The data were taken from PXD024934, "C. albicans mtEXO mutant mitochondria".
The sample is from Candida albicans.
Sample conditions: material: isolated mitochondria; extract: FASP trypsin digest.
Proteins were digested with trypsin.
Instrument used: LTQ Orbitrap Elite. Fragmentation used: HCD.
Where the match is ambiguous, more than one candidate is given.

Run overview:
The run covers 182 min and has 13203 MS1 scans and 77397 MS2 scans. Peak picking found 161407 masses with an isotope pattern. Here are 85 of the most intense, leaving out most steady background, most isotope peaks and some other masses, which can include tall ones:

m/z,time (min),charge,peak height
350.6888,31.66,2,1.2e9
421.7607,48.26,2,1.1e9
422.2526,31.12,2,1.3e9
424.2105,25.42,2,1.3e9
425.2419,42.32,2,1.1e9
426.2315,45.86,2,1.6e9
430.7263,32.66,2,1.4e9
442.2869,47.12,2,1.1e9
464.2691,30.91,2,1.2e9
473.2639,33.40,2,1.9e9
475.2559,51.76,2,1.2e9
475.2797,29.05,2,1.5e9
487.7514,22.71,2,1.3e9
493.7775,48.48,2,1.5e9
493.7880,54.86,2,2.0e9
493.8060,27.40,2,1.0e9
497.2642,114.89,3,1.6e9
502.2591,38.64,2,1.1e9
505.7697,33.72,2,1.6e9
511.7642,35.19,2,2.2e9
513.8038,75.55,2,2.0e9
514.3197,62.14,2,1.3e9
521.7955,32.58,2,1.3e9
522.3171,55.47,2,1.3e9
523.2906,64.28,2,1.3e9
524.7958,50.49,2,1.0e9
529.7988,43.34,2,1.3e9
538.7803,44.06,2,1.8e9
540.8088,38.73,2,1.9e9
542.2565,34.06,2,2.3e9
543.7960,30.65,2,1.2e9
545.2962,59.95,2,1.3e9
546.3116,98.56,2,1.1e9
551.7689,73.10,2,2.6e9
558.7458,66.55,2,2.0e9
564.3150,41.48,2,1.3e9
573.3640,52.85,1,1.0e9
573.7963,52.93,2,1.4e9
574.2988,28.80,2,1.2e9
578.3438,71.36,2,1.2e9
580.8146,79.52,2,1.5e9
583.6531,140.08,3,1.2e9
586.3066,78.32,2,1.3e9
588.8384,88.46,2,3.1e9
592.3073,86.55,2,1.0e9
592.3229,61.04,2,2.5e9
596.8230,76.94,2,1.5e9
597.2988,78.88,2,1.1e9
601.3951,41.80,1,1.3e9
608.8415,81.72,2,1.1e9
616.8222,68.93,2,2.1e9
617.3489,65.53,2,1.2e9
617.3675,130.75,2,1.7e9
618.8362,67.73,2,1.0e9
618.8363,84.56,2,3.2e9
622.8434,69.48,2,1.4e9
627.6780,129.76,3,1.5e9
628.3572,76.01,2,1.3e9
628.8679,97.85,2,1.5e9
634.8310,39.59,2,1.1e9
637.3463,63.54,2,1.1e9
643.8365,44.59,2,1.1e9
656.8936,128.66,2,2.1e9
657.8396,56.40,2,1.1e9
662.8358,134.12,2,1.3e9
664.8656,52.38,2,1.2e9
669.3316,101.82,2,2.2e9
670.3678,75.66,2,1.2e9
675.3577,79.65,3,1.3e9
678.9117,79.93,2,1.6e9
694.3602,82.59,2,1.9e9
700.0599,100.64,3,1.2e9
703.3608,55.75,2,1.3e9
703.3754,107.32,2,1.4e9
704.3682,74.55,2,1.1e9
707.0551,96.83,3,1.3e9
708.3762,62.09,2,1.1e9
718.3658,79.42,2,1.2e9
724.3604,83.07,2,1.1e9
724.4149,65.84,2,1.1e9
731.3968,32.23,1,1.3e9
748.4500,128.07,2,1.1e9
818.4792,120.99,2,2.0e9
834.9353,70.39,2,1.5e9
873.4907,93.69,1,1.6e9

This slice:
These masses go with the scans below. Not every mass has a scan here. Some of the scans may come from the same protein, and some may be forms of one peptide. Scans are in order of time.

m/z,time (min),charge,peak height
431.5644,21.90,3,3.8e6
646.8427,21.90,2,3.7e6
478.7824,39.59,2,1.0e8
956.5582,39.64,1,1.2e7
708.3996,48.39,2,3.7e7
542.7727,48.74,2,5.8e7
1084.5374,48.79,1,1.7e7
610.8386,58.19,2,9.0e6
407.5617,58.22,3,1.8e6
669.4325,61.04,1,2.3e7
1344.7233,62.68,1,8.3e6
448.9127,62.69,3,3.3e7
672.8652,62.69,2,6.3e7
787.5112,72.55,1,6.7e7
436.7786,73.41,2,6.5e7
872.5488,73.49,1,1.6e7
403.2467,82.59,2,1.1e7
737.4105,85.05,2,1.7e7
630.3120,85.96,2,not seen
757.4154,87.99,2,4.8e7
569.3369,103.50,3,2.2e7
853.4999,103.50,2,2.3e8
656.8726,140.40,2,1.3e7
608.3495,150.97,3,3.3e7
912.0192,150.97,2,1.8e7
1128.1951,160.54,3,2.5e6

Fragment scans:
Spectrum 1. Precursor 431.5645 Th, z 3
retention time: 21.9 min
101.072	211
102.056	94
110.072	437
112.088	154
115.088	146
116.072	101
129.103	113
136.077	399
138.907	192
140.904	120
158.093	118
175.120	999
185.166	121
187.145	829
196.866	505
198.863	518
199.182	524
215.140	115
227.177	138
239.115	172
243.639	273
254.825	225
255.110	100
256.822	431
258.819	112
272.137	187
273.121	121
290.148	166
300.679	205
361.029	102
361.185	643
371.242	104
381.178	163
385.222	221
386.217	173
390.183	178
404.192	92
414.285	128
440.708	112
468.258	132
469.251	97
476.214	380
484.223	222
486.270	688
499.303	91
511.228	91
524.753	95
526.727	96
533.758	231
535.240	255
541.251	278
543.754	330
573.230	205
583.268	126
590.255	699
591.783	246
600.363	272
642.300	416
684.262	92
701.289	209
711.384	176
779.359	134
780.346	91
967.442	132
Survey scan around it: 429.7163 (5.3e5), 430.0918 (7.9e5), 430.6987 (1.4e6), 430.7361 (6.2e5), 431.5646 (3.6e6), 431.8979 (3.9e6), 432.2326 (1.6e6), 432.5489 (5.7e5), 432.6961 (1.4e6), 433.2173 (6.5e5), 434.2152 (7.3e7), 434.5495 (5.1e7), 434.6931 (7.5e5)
Candidate sequences:
#1 IIVSTHTHNDR (confidence 99%)
Protein: 2-isopropylmalate synthase (LEU4, Q5AB86)
Fragment matches: 110.072 -> imm H; 112.088 -> imm R-17; 158.093 -> y_1-17; 175.120 -> y_1; 199.182 -> a_2; 227.177 -> b_2; 272.137 -> y_2-18; 273.121 -> y_2-17; 290.148 -> y_2; 381.178 -> y_6-18^2; 390.183 -> y_6^2; 404.192 -> y_3; 440.708 -> y_7^2; 484.223 -> y_8^2; 524.753 -> y_9-18^2; 533.758 -> y_9^2; 541.251 -> y_4; 642.300 -> y_5; 779.359 -> y_6; 967.442 -> y_8

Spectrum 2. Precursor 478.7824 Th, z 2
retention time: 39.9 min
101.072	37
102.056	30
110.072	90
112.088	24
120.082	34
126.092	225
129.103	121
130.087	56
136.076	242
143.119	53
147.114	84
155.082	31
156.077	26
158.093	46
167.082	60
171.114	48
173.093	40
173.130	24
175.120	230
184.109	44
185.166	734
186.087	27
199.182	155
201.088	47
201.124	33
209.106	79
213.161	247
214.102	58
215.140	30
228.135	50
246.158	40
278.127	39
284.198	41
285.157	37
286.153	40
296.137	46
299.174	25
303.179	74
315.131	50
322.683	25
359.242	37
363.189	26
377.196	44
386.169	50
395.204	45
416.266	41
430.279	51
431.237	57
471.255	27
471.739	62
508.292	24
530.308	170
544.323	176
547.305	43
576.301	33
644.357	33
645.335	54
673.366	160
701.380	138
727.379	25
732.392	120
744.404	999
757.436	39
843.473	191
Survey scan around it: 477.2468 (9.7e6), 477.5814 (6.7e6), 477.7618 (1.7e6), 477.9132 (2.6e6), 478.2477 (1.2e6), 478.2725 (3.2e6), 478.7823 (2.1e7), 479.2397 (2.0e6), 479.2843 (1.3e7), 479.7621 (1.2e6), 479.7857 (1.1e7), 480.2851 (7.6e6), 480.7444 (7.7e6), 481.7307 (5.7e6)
Candidate sequences:
#1 IVAENALAR (confidence 99%)
Protein: Glycerol-3-phosphate dehydrogenase [NAD(+)] (GPD1, Q59XU9)
Fragment matches: 102.056 -> imm E; 112.088 -> imm R-17; 143.119 -> internal-VA-28; 158.093 -> y_1-17; 171.114 -> internal-VA; 173.093 -> internal-AE-28; 175.120 -> y_1; 185.166 -> a_2; 186.087 -> internal-NA; 201.088 -> internal-AE; 213.161 -> b_2; 246.158 -> y_2; 284.198 -> b_3; 299.174 -> internal-NAL; 315.131 -> internal-AEN; 359.242 -> y_3; 386.169 -> internal-AENA; 430.279 -> y_4; 544.323 -> y_5; 673.366 -> y_6; 727.379 -> y_7-17; 744.404 -> y_7; 843.473 -> y_8

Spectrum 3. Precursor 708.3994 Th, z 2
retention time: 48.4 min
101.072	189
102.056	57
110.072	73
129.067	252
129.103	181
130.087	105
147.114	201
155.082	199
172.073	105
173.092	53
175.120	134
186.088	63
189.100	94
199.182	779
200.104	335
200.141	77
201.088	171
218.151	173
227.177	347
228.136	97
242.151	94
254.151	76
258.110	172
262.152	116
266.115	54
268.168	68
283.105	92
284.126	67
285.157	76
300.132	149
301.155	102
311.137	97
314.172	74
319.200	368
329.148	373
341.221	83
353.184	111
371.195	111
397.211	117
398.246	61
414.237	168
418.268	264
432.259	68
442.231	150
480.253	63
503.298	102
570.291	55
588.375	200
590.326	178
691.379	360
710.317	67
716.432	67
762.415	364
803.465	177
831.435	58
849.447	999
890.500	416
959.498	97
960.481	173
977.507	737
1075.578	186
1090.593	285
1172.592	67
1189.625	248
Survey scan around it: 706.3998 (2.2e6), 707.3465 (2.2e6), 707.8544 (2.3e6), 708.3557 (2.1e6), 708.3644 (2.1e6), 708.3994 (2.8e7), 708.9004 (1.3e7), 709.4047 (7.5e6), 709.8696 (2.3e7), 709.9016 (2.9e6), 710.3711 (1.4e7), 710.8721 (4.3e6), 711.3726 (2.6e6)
Candidate sequences:
#1 LLNGQSSQGIVTAK (confidence 99%)
Protein: Glycerol-3-phosphate dehydrogenase [NAD(+)] (GPD1, Q59XU9)
Fragment matches: 101.072 -> imm Q; 129.103 -> y_1-18; 130.087 -> y_1-17; 147.114 -> y_1; 199.182 -> a_2; 200.141 -> y_2-18; 218.151 -> y_2; 227.177 -> b_2; 285.157 -> internal-LNG; 300.132 -> internal-NGQ; 319.200 -> y_3; 341.221 -> b_3; 398.246 -> b_4; 418.268 -> y_4; 588.375 -> y_6; 716.432 -> y_7; 803.465 -> y_8; 890.500 -> y_9; 1075.578 -> y_11; 1172.592 -> y_12-17; 1189.625 -> y_12

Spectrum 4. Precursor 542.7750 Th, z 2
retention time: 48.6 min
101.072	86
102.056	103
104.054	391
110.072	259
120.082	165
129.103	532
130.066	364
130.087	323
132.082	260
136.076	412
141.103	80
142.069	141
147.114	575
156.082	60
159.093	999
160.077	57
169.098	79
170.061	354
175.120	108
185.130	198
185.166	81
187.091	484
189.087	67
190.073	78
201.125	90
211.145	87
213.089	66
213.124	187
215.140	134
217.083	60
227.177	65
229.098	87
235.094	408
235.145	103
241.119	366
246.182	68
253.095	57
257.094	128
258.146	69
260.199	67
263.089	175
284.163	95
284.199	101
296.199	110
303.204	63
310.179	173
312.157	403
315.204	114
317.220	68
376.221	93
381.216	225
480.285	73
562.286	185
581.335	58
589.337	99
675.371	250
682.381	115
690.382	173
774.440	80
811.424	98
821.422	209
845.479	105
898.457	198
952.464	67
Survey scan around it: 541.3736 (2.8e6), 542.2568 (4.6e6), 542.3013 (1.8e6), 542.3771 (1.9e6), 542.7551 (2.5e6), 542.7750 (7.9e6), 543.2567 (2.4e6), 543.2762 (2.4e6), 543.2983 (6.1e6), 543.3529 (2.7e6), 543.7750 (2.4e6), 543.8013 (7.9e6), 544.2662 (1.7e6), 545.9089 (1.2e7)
Candidate sequences:
#1 WSETTVAYK (confidence 90%)
Protein: Glycerol-3-phosphate dehydrogenase [NAD(+)] (GPD1, Q59XU9)
Fragment matches: 102.056 -> imm E; 129.103 -> y_1-18; 130.087 -> y_1-17; 136.076 -> imm Y; 147.114 -> y_1; 159.093 -> imm W; 310.179 -> y_2; 381.216 -> y_3; 480.285 -> y_4; 581.335 -> y_5; 682.381 -> y_6; 811.424 -> y_7; 898.457 -> y_8
Probably co-isolated: MMMTSGQAVK/2 at m/z 542.26, with 246.182 -> y_2; 263.089 -> b_2; 317.220 -> y_3; 589.337 -> y_6; 690.382 -> y_7; 821.422 -> y_8; 952.464 -> y_9

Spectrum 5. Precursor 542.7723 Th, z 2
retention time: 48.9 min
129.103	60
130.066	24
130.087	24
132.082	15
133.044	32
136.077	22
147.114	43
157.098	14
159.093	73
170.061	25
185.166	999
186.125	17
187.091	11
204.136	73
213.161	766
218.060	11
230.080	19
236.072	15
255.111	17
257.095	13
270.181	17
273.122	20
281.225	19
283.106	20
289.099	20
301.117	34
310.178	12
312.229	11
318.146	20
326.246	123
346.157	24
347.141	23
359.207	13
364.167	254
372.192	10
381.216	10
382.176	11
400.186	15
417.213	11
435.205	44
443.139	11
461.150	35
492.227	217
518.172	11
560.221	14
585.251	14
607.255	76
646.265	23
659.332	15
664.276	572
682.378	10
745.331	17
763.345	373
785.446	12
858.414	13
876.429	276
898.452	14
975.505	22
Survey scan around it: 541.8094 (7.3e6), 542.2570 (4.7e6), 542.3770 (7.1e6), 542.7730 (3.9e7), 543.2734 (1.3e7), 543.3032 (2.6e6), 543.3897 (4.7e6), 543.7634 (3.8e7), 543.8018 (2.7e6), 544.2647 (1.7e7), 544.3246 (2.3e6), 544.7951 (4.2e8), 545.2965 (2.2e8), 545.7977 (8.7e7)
Same precursor as scan 4 and at about the same time. The peaks in common include scan 4's y_1, y_2, y_3, y_6 and y_8.
Candidate sequences:
#1 WSETTVAYK (confidence 90%)
Protein: Glycerol-3-phosphate dehydrogenase [NAD(+)] (GPD1, Q59XU9)
Fragment matches: 129.103 -> y_1-18; 130.087 -> y_1-17; 136.077 -> imm Y; 147.114 -> y_1; 159.093 -> imm W; 310.178 -> y_2; 381.216 -> y_3; 682.378 -> y_6; 898.452 -> y_8

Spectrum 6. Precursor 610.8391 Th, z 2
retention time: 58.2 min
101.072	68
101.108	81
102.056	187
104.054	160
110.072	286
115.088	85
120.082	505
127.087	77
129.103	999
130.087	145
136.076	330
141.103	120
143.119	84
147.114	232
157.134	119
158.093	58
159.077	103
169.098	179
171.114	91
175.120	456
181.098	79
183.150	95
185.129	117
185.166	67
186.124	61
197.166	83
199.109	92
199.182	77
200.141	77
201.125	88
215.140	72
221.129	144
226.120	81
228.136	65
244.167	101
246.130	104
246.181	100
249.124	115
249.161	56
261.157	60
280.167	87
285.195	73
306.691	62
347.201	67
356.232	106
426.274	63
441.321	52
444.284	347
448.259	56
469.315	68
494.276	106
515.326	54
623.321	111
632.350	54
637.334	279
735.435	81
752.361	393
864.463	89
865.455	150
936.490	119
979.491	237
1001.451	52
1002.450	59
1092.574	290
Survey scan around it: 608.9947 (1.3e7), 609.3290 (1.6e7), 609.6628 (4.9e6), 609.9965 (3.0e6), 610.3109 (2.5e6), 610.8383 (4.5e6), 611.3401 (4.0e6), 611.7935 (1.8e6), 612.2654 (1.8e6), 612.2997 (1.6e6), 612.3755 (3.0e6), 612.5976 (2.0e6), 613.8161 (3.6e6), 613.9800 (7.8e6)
Candidate sequences:
#1 KLDEGLNLYR (confidence 90%)
Protein: glutamate-5-semialdehyde dehydrogenase (PRO2, Q5ADR2)
Fragment matches: 101.108 -> a_1; 102.056 -> imm E; 136.076 -> imm Y; 158.093 -> y_1-17; 175.120 -> y_1; 864.463 -> y_7; 979.491 -> y_8; 1092.574 -> y_9

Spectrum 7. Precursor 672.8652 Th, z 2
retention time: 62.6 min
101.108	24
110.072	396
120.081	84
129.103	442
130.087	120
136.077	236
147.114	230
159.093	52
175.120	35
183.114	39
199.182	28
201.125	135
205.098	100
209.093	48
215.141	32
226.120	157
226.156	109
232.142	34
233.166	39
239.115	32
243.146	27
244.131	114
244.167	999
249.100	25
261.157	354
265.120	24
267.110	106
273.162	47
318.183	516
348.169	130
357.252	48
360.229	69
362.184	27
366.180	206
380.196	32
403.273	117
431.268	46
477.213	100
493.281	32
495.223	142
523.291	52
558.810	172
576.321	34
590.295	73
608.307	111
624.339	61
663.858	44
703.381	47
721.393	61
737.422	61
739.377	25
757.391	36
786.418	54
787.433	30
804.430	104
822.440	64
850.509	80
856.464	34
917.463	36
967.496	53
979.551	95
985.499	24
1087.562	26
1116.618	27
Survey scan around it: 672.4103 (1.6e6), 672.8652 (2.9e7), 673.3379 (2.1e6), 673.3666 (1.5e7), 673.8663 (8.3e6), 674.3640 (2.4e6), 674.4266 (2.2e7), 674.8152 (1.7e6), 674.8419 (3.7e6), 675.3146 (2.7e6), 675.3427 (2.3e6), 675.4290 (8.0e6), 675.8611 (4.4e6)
Candidate sequences:
#1 EVHELLTYVNK (confidence 99%)
Protein: Glycerol-3-phosphate dehydrogenase [NAD(+)] (GPD1, Q59XU9)
Fragment matches: 101.108 -> imm K; 110.072 -> imm H; 129.103 -> y_1-18; 130.087 -> y_1-17; 136.077 -> imm Y; 147.114 -> y_1; 201.125 -> a_2; 215.141 -> internal-LT; 239.115 -> internal-HE-28; 243.146 -> y_2-18; 244.131 -> y_2-17; 249.100 -> internal-HE-18; 261.157 -> y_2; 265.120 -> internal-TY; 267.110 -> internal-HE; 348.169 -> b_3-18; 360.229 -> y_3; 362.184 -> internal-HEL-18; 366.180 -> b_3; 380.196 -> internal-HEL; 477.213 -> b_4-18; 493.281 -> internal-HELL; 495.223 -> b_4; 523.291 -> y_4; 558.810 -> y_9^2; 590.295 -> b_5-18; 608.307 -> b_5; 624.339 -> y_5; 663.858 -> precursor-18^2; 703.381 -> b_6-18; 721.393 -> b_6; 737.422 -> y_6; 804.430 -> b_7-18; 822.440 -> b_7; 850.509 -> y_7; 967.496 -> b_8-18; 979.551 -> y_8; 985.499 -> b_8; 1116.618 -> y_9

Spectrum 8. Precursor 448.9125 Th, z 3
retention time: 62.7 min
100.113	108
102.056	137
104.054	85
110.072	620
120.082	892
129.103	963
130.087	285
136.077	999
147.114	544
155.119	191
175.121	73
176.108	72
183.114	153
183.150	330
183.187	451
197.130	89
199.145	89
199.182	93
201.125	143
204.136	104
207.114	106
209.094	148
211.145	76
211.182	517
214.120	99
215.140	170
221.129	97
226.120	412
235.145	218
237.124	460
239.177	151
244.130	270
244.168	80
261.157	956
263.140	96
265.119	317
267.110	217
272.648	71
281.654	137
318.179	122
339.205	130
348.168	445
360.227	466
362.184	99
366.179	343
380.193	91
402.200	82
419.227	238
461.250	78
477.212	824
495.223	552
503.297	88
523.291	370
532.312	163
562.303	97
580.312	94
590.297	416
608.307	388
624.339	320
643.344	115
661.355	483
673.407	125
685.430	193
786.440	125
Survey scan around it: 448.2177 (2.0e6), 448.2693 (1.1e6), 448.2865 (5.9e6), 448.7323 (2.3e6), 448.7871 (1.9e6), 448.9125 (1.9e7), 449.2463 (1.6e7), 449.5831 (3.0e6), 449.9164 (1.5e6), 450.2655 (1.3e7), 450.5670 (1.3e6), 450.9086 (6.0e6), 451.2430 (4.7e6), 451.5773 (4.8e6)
Same neutral mass as scan 7, at another charge and at about the same time. The peaks in common include that scan's b_3, b_4, b_5, y_1, y_2, y_3, y_4 and y_5.
Candidate sequences:
#1 EVHELLTYVNK (confidence 99%)
Protein: Glycerol-3-phosphate dehydrogenase [NAD(+)] (GPD1, Q59XU9)
Fragment matches: 102.056 -> a_1; 110.072 -> imm H; 129.103 -> y_1-18; 130.087 -> y_1-17; 136.077 -> imm Y; 147.114 -> y_1; 197.130 -> internal-LT-18; 201.125 -> a_2; 214.120 -> internal-VN; 215.140 -> internal-LT; 235.145 -> internal-YV-28; 237.124 -> internal-TY-28; 244.130 -> y_2-17; 261.157 -> y_2; 263.140 -> internal-YV; 265.119 -> internal-TY; 267.110 -> internal-HE; 348.168 -> b_3-18; 360.227 -> y_3; 362.184 -> internal-HEL-18; 366.179 -> b_3; 380.193 -> internal-HEL; 477.212 -> b_4-18; 495.223 -> b_4; 523.291 -> y_4; 580.312 -> a_5; 590.297 -> b_5-18; 608.307 -> b_5; 624.339 -> y_5

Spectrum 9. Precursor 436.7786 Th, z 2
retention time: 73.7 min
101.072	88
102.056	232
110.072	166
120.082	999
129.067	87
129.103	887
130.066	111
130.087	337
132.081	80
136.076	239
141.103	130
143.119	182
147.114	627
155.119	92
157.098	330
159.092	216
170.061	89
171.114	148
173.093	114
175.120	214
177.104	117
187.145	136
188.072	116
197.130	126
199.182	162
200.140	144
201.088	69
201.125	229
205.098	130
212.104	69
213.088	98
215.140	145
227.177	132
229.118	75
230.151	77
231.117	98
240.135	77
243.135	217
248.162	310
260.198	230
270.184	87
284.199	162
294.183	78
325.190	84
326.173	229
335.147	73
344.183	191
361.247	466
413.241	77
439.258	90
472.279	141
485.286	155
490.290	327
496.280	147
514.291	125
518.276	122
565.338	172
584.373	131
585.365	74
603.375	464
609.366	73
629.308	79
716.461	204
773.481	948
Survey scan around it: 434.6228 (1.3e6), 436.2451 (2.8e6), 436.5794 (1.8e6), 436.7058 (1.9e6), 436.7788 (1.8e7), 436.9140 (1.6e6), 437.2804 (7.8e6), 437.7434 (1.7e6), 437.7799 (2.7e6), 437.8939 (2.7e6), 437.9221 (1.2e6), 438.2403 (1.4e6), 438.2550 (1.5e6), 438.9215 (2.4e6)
Candidate sequences:
#1 VGLLETIK (confidence 99%)
Protein: Glycerol-3-phosphate dehydrogenase [NAD(+)] (GPD1, Q59XU9)
Fragment matches: 102.056 -> imm E; 129.103 -> a_2; 130.087 -> y_1-17; 147.114 -> y_1; 157.098 -> b_2; 260.198 -> y_2; 270.184 -> b_3; 284.199 -> internal-GLL; 326.173 -> internal-LET-18; 344.183 -> internal-LET; 361.247 -> y_3; 413.241 -> internal-GLLE; 472.279 -> y_4-18; 490.290 -> y_4; 585.365 -> y_5-18; 603.375 -> y_5; 716.461 -> y_6; 773.481 -> y_7

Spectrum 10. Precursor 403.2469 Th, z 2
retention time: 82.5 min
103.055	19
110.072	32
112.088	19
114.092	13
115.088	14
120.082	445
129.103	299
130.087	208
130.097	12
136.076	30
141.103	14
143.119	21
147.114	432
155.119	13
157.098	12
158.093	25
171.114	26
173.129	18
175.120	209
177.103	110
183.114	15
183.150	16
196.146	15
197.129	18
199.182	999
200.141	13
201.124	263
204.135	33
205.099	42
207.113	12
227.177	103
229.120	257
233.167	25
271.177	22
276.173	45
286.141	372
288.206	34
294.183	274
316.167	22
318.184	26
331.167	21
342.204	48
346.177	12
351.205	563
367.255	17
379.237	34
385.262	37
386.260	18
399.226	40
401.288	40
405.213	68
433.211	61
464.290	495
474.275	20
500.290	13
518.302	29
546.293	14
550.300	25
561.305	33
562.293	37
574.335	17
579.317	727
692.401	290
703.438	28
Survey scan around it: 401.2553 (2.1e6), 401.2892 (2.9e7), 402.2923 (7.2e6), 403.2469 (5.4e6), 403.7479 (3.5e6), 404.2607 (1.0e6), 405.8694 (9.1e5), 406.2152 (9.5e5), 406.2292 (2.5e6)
Candidate sequences:
#1 LIDIGFK (confidence 99%)
Protein: 2-isopropylmalate synthase (LEU4, Q5AB86)
Fragment matches: 120.082 -> imm F; 129.103 -> y_1-18; 130.087 -> y_1-17; 143.119 -> internal-IG-28; 147.114 -> y_1; 171.114 -> internal-IG; 177.103 -> internal-GF-28; 199.182 -> a_2; 201.124 -> internal-ID-28; 205.099 -> internal-GF; 227.177 -> b_2; 229.120 -> internal-ID; 276.173 -> y_2-18; 286.141 -> internal-DIG; 294.183 -> y_2; 318.184 -> internal-IGF; 342.204 -> b_3; 351.205 -> y_3; 399.226 -> internal-IDIG; 433.211 -> internal-DIGF; 464.290 -> y_4; 561.305 -> y_5-18; 562.293 -> y_5-17; 579.317 -> y_5; 692.401 -> y_6

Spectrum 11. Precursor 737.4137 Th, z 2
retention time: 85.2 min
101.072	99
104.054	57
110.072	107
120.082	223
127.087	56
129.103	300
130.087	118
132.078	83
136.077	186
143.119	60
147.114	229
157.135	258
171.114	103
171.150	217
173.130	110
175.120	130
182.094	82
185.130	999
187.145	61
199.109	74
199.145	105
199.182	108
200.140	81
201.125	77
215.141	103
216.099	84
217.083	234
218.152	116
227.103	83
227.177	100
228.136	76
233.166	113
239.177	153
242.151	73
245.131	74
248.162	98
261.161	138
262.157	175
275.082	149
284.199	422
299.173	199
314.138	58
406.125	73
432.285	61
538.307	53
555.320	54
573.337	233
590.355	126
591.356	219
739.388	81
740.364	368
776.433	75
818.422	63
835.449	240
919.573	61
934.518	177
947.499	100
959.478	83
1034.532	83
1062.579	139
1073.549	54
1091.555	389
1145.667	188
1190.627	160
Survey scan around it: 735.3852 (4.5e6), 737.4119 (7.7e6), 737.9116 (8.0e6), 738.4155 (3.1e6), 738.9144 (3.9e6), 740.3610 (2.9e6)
Candidate sequences:
#1 IAVVGSGNWGTTIAK (confidence 99%)
Protein: Glycerol-3-phosphate dehydrogenase [NAD(+)] (GPD1, Q59XU9)
Fragment matches: 129.103 -> y_1-18; 130.087 -> y_1-17; 147.114 -> y_1; 157.135 -> a_2; 185.130 -> b_2; 200.140 -> y_2-18; 201.125 -> y_2-17; 218.152 -> y_2; 284.199 -> b_3; 432.285 -> y_4; 590.355 -> y_6; 776.433 -> y_7; 947.499 -> y_9; 1034.532 -> y_10; 1073.549 -> y_11-18; 1091.555 -> y_11; 1190.627 -> y_12

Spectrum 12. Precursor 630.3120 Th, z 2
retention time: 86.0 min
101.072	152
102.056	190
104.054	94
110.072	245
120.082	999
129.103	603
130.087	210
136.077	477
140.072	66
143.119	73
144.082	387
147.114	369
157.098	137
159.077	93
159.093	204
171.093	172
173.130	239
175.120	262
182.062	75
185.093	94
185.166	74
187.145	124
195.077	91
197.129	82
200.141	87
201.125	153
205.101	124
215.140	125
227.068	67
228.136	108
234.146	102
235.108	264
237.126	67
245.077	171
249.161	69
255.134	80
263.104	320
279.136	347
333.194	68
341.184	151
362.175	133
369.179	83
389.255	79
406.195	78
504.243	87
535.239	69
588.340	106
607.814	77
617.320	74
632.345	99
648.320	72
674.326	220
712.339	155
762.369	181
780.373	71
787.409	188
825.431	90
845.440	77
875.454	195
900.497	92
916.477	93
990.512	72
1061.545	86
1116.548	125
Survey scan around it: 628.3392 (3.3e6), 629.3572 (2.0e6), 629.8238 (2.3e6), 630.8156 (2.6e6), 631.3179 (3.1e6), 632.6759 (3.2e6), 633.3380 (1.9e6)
Candidate sequences:
#1 EDVADLLNQDK (confidence 90%)
Protein: glutamate-5-semialdehyde dehydrogenase (PRO2, Q5ADR2)
Fragment matches: 101.072 -> imm Q; 102.056 -> a_1; 129.103 -> y_1-18; 130.087 -> y_1-17; 147.114 -> y_1; 227.068 -> b_2-18; 245.077 -> b_2; 504.243 -> y_4; 845.440 -> y_7; 916.477 -> y_8

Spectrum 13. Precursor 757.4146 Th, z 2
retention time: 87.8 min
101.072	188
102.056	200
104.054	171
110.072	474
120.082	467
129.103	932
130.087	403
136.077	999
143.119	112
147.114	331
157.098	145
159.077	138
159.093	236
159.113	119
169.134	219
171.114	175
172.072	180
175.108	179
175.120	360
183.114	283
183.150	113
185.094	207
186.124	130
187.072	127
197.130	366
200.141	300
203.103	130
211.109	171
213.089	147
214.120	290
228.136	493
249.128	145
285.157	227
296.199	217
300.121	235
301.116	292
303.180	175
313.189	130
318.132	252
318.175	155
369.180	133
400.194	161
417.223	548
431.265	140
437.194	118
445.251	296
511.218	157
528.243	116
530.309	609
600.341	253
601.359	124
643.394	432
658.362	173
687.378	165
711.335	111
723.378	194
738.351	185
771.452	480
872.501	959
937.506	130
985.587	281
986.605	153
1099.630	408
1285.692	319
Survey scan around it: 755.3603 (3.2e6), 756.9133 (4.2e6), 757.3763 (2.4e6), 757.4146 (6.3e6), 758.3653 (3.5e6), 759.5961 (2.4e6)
Candidate sequences:
#1 INGENLTQIINQR at M+1 (confidence 99%)
Protein: Glycerol-3-phosphate dehydrogenase [NAD(+)] (GPD1, Q59XU9)
Fragment matches: 101.072 -> imm Q; 102.056 -> imm E; 175.120 -> y_1; 200.141 -> a_2; 211.109 -> b_2-17; 228.136 -> b_2; 285.157 -> b_3; 301.116 -> internal-NGE; 303.180 -> y_2; 400.194 -> y_3-17; 417.223 -> y_3; 511.218 -> b_5-17; 528.243 -> b_5; 530.309 -> y_4; 643.394 -> y_5; 771.452 -> y_6; 872.501 -> y_7; 985.587 -> y_8; 1099.630 -> y_9; 1285.692 -> y_11

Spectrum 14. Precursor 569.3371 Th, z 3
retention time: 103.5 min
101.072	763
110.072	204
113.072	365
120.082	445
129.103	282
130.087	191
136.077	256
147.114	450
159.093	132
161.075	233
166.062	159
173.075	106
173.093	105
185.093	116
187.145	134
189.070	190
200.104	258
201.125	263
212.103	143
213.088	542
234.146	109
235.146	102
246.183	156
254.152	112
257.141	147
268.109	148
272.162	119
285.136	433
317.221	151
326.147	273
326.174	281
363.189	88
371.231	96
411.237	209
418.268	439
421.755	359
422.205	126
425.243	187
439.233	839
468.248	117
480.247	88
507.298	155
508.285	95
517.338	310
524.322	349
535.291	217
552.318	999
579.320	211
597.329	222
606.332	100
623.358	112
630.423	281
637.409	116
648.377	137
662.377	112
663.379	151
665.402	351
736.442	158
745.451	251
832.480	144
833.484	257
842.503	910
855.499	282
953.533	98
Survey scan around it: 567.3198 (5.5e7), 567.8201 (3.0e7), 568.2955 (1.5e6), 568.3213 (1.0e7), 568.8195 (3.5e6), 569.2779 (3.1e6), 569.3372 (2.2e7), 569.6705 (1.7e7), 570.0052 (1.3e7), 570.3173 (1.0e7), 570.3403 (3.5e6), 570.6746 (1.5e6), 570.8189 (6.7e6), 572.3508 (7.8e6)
Candidate sequences:
#1 LPNNLIAQPDIVTAVK (confidence 99%)
Protein: Glycerol-3-phosphate dehydrogenase [NAD(+)] (GPD1, Q59XU9)
Fragment matches: 101.072 -> imm Q; 129.103 -> y_1-18; 130.087 -> y_1-17; 147.114 -> y_1; 173.093 -> internal-TA; 185.093 -> internal-PD-28; 200.104 -> internal-AQ; 201.125 -> y_4-17^2; 212.103 -> internal-PN; 213.088 -> internal-PD; 246.183 -> y_2; 254.152 -> internal-VTA-18; 272.162 -> internal-VTA; 317.221 -> y_3; 326.147 -> internal-PNN; 326.174 -> internal-PDI; 371.231 -> internal-VTAV; 411.237 -> a_4; 418.268 -> y_4; 421.755 -> y_8^2; 422.205 -> b_4-17; 425.243 -> internal-PDIV; 439.233 -> b_4; 517.338 -> y_5; 524.322 -> a_5; 535.291 -> b_5-17; 552.318 -> b_5; 597.329 -> internal-PDIVTA; 623.358 -> internal-PNNLIA; 630.423 -> y_6; 637.409 -> a_6; 648.377 -> b_6-17; 665.402 -> b_6; 736.442 -> b_7; 745.451 -> y_7; 842.503 -> y_8; 953.533 -> y_9-17

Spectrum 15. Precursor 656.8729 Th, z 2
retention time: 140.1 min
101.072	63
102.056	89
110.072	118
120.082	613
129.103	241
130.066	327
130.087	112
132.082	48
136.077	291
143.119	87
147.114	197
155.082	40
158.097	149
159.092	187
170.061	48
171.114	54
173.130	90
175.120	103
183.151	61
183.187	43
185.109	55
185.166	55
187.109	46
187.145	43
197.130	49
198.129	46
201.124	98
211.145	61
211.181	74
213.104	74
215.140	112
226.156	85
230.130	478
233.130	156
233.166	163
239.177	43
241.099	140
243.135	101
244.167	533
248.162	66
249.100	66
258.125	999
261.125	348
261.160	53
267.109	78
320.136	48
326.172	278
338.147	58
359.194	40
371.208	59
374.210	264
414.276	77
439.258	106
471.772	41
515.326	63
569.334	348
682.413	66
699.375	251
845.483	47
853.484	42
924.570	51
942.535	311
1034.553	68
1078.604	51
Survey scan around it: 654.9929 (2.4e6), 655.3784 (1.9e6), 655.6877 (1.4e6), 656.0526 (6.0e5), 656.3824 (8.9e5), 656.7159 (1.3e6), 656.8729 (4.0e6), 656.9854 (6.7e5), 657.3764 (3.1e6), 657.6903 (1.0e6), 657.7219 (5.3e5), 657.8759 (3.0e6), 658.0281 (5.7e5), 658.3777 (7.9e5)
Candidate sequences:
#1 WAIPYLPLDPK (confidence 99%)
Protein: 2-isopropylmalate synthase (LEU4, Q5AB86)
Fragment matches: 129.103 -> y_1-18; 130.087 -> y_1-17; 136.077 -> imm Y; 147.114 -> y_1; 159.092 -> imm W; 183.151 -> internal-IP-28; 211.145 -> internal-IP; 226.156 -> y_2-18; 230.130 -> a_2; 233.130 -> internal-PY-28; 244.167 -> y_2; 258.125 -> b_2; 261.125 -> internal-PY; 326.172 -> internal-PLD; 359.194 -> y_3; 371.208 -> b_3; 374.210 -> internal-IPY; 439.258 -> internal-LPLD; 471.772 -> y_8^2; 569.334 -> y_5; 682.413 -> y_6; 699.375 -> internal-PYLPLD; 845.483 -> y_7; 942.535 -> y_8

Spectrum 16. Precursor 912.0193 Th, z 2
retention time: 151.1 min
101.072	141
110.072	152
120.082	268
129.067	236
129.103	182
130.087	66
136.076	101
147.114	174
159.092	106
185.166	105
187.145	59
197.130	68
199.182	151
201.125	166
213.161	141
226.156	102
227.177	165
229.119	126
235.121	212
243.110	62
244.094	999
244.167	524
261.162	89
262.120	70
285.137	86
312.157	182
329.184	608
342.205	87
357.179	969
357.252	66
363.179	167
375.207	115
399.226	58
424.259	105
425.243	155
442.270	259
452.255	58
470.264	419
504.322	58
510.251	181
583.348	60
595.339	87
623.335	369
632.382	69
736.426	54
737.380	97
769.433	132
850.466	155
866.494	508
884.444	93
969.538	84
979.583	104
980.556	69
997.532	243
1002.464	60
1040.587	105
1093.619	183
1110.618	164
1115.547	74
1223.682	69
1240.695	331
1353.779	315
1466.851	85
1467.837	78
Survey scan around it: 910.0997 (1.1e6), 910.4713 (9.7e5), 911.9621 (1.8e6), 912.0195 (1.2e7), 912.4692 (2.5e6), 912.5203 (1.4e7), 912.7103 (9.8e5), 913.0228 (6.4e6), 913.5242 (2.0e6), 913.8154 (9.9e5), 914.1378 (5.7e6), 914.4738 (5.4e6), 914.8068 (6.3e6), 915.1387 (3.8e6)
Candidate sequences:
#1 GADLIIFNLPHQFLPK (confidence 99%)
Protein: Glycerol-3-phosphate dehydrogenase [NAD(+)] (GPD1, Q59XU9)
Fragment matches: 101.072 -> a_2; 110.072 -> imm H; 120.082 -> imm F; 129.067 -> b_2; 129.103 -> y_1-18; 130.087 -> y_1-17; 147.114 -> y_1; 199.182 -> internal-LI-28; 201.125 -> internal-DL-28; 226.156 -> y_2-18; 227.177 -> internal-LI; 229.119 -> internal-DL; 235.121 -> internal-PH; 244.094 -> b_3; 244.167 -> y_2; 261.162 -> internal-IF; 262.120 -> internal-FN; 329.184 -> a_4; 342.205 -> internal-DLI; 357.179 -> b_4; 357.252 -> y_3; 363.179 -> internal-PHQ; 375.207 -> internal-IFN; 442.270 -> a_5; 452.255 -> b_5-18; 470.264 -> b_5; 504.322 -> y_4; 510.251 -> internal-PHQF; 583.348 -> b_6; 623.335 -> internal-PHQFL; 632.382 -> y_5; 769.433 -> y_6; 866.494 -> y_7; 979.583 -> y_8; 1093.619 -> y_9; 1240.695 -> y_10; 1353.779 -> y_11; 1466.851 -> y_12

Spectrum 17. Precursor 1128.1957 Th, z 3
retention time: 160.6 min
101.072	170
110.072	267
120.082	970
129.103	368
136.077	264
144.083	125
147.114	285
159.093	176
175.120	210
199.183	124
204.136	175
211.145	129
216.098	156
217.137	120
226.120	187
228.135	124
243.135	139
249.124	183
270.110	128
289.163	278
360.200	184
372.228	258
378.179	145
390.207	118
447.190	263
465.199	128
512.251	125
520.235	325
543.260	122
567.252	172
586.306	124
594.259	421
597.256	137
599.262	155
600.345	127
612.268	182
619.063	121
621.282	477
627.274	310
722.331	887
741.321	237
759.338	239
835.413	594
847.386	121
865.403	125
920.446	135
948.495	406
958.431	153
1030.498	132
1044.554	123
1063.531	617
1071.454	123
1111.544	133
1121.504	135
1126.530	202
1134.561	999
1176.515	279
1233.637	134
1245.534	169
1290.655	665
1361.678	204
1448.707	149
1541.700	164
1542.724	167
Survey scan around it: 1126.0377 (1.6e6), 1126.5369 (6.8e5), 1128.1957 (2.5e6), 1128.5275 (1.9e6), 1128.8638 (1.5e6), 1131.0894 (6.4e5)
Candidate sequences:
#1 FSETFFPQSQADTFTAESAGVADLITTC[Carbamidomethyl]AGGR (confidence 99%)
Protein: Glycerol-3-phosphate dehydrogenase [NAD(+)] (GPD1, Q59XU9)
Fragment matches: 101.072 -> imm Q; 120.082 -> imm F; 175.120 -> y_1; 216.098 -> internal-QS; 226.120 -> internal-PQ; 228.135 -> internal-AGV; 249.124 -> internal-TF; 289.163 -> y_3; 360.200 -> y_4; 447.190 -> b_4-18; 465.199 -> b_4; 512.251 -> internal-PQSQA; 520.235 -> y_5; 594.259 -> b_5-18; 612.268 -> b_5; 621.282 -> y_6; 627.274 -> internal-PQSQAD; 722.331 -> y_7; 741.321 -> b_6-18; 759.338 -> b_6; 835.413 -> y_8; 948.495 -> y_9; 1063.531 -> y_10; 1134.561 -> y_11; 1233.637 -> y_12; 1290.655 -> y_13; 1361.678 -> y_14; 1448.707 -> y_15

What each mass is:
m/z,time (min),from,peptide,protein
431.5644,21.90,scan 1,IIVSTHTHNDR,LEU4
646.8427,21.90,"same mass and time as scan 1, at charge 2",IIVSTHTHNDR,LEU4
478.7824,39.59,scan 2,IVAENALAR,GPD1
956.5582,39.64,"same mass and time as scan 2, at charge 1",IVAENALAR,GPD1
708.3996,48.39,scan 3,LLNGQSSQGIVTAK,GPD1
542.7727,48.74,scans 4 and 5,WSETTVAYK,GPD1
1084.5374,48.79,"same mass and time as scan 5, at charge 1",WSETTVAYK,GPD1
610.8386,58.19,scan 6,KLDEGLNLYR,PRO2
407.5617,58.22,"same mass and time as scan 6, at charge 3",KLDEGLNLYR,PRO2
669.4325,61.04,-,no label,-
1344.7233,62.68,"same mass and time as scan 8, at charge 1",EVHELLTYVNK,GPD1
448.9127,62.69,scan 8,EVHELLTYVNK,GPD1
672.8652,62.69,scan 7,EVHELLTYVNK,GPD1
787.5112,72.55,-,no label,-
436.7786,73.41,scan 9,VGLLETIK,GPD1
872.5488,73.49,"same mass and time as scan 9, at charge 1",VGLLETIK,GPD1
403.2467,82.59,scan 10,LIDIGFK,LEU4
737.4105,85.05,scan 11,IAVVGSGNWGTTIAK,GPD1
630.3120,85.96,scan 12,EDVADLLNQDK,PRO2
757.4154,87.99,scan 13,INGENLTQIINQR at M+1,GPD1
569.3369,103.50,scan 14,LPNNLIAQPDIVTAVK,GPD1
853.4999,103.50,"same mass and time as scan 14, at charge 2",LPNNLIAQPDIVTAVK,GPD1
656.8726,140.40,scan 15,WAIPYLPLDPK,LEU4
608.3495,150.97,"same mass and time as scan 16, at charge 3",GADLIIFNLPHQFLPK,GPD1
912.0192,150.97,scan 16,GADLIIFNLPHQFLPK,GPD1
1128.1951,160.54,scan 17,FSETFFPQSQADTFTAESAGVADLITTC[Carbamidomethyl]AGGR,GPD1

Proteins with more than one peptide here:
- Scans 1, 10 and 15: 3 peptides of 2-isopropylmalate synthase (LEU4, Q5AB86). These scans cover residues 82-88, 261-271 and 376-386 of its 579 residues.
- Scans 2, 3, 4, 5, 7, 8, 9, 11, 13, 14, 16 and 17: 10 peptides of Glycerol-3-phosphate dehydrogenase [NAD(+)] (GPD1, Q59XU9). These scans cover residues 53-76, 93-105, 117-148, 209-217, 287-326 and 348-372 of its 403 residues.
- Scans 6 and 12: 2 peptides of glutamate-5-semialdehyde dehydrogenase (PRO2, Q5ADR2). These scans cover residues 100-109 and 183-193 of its 446 residues.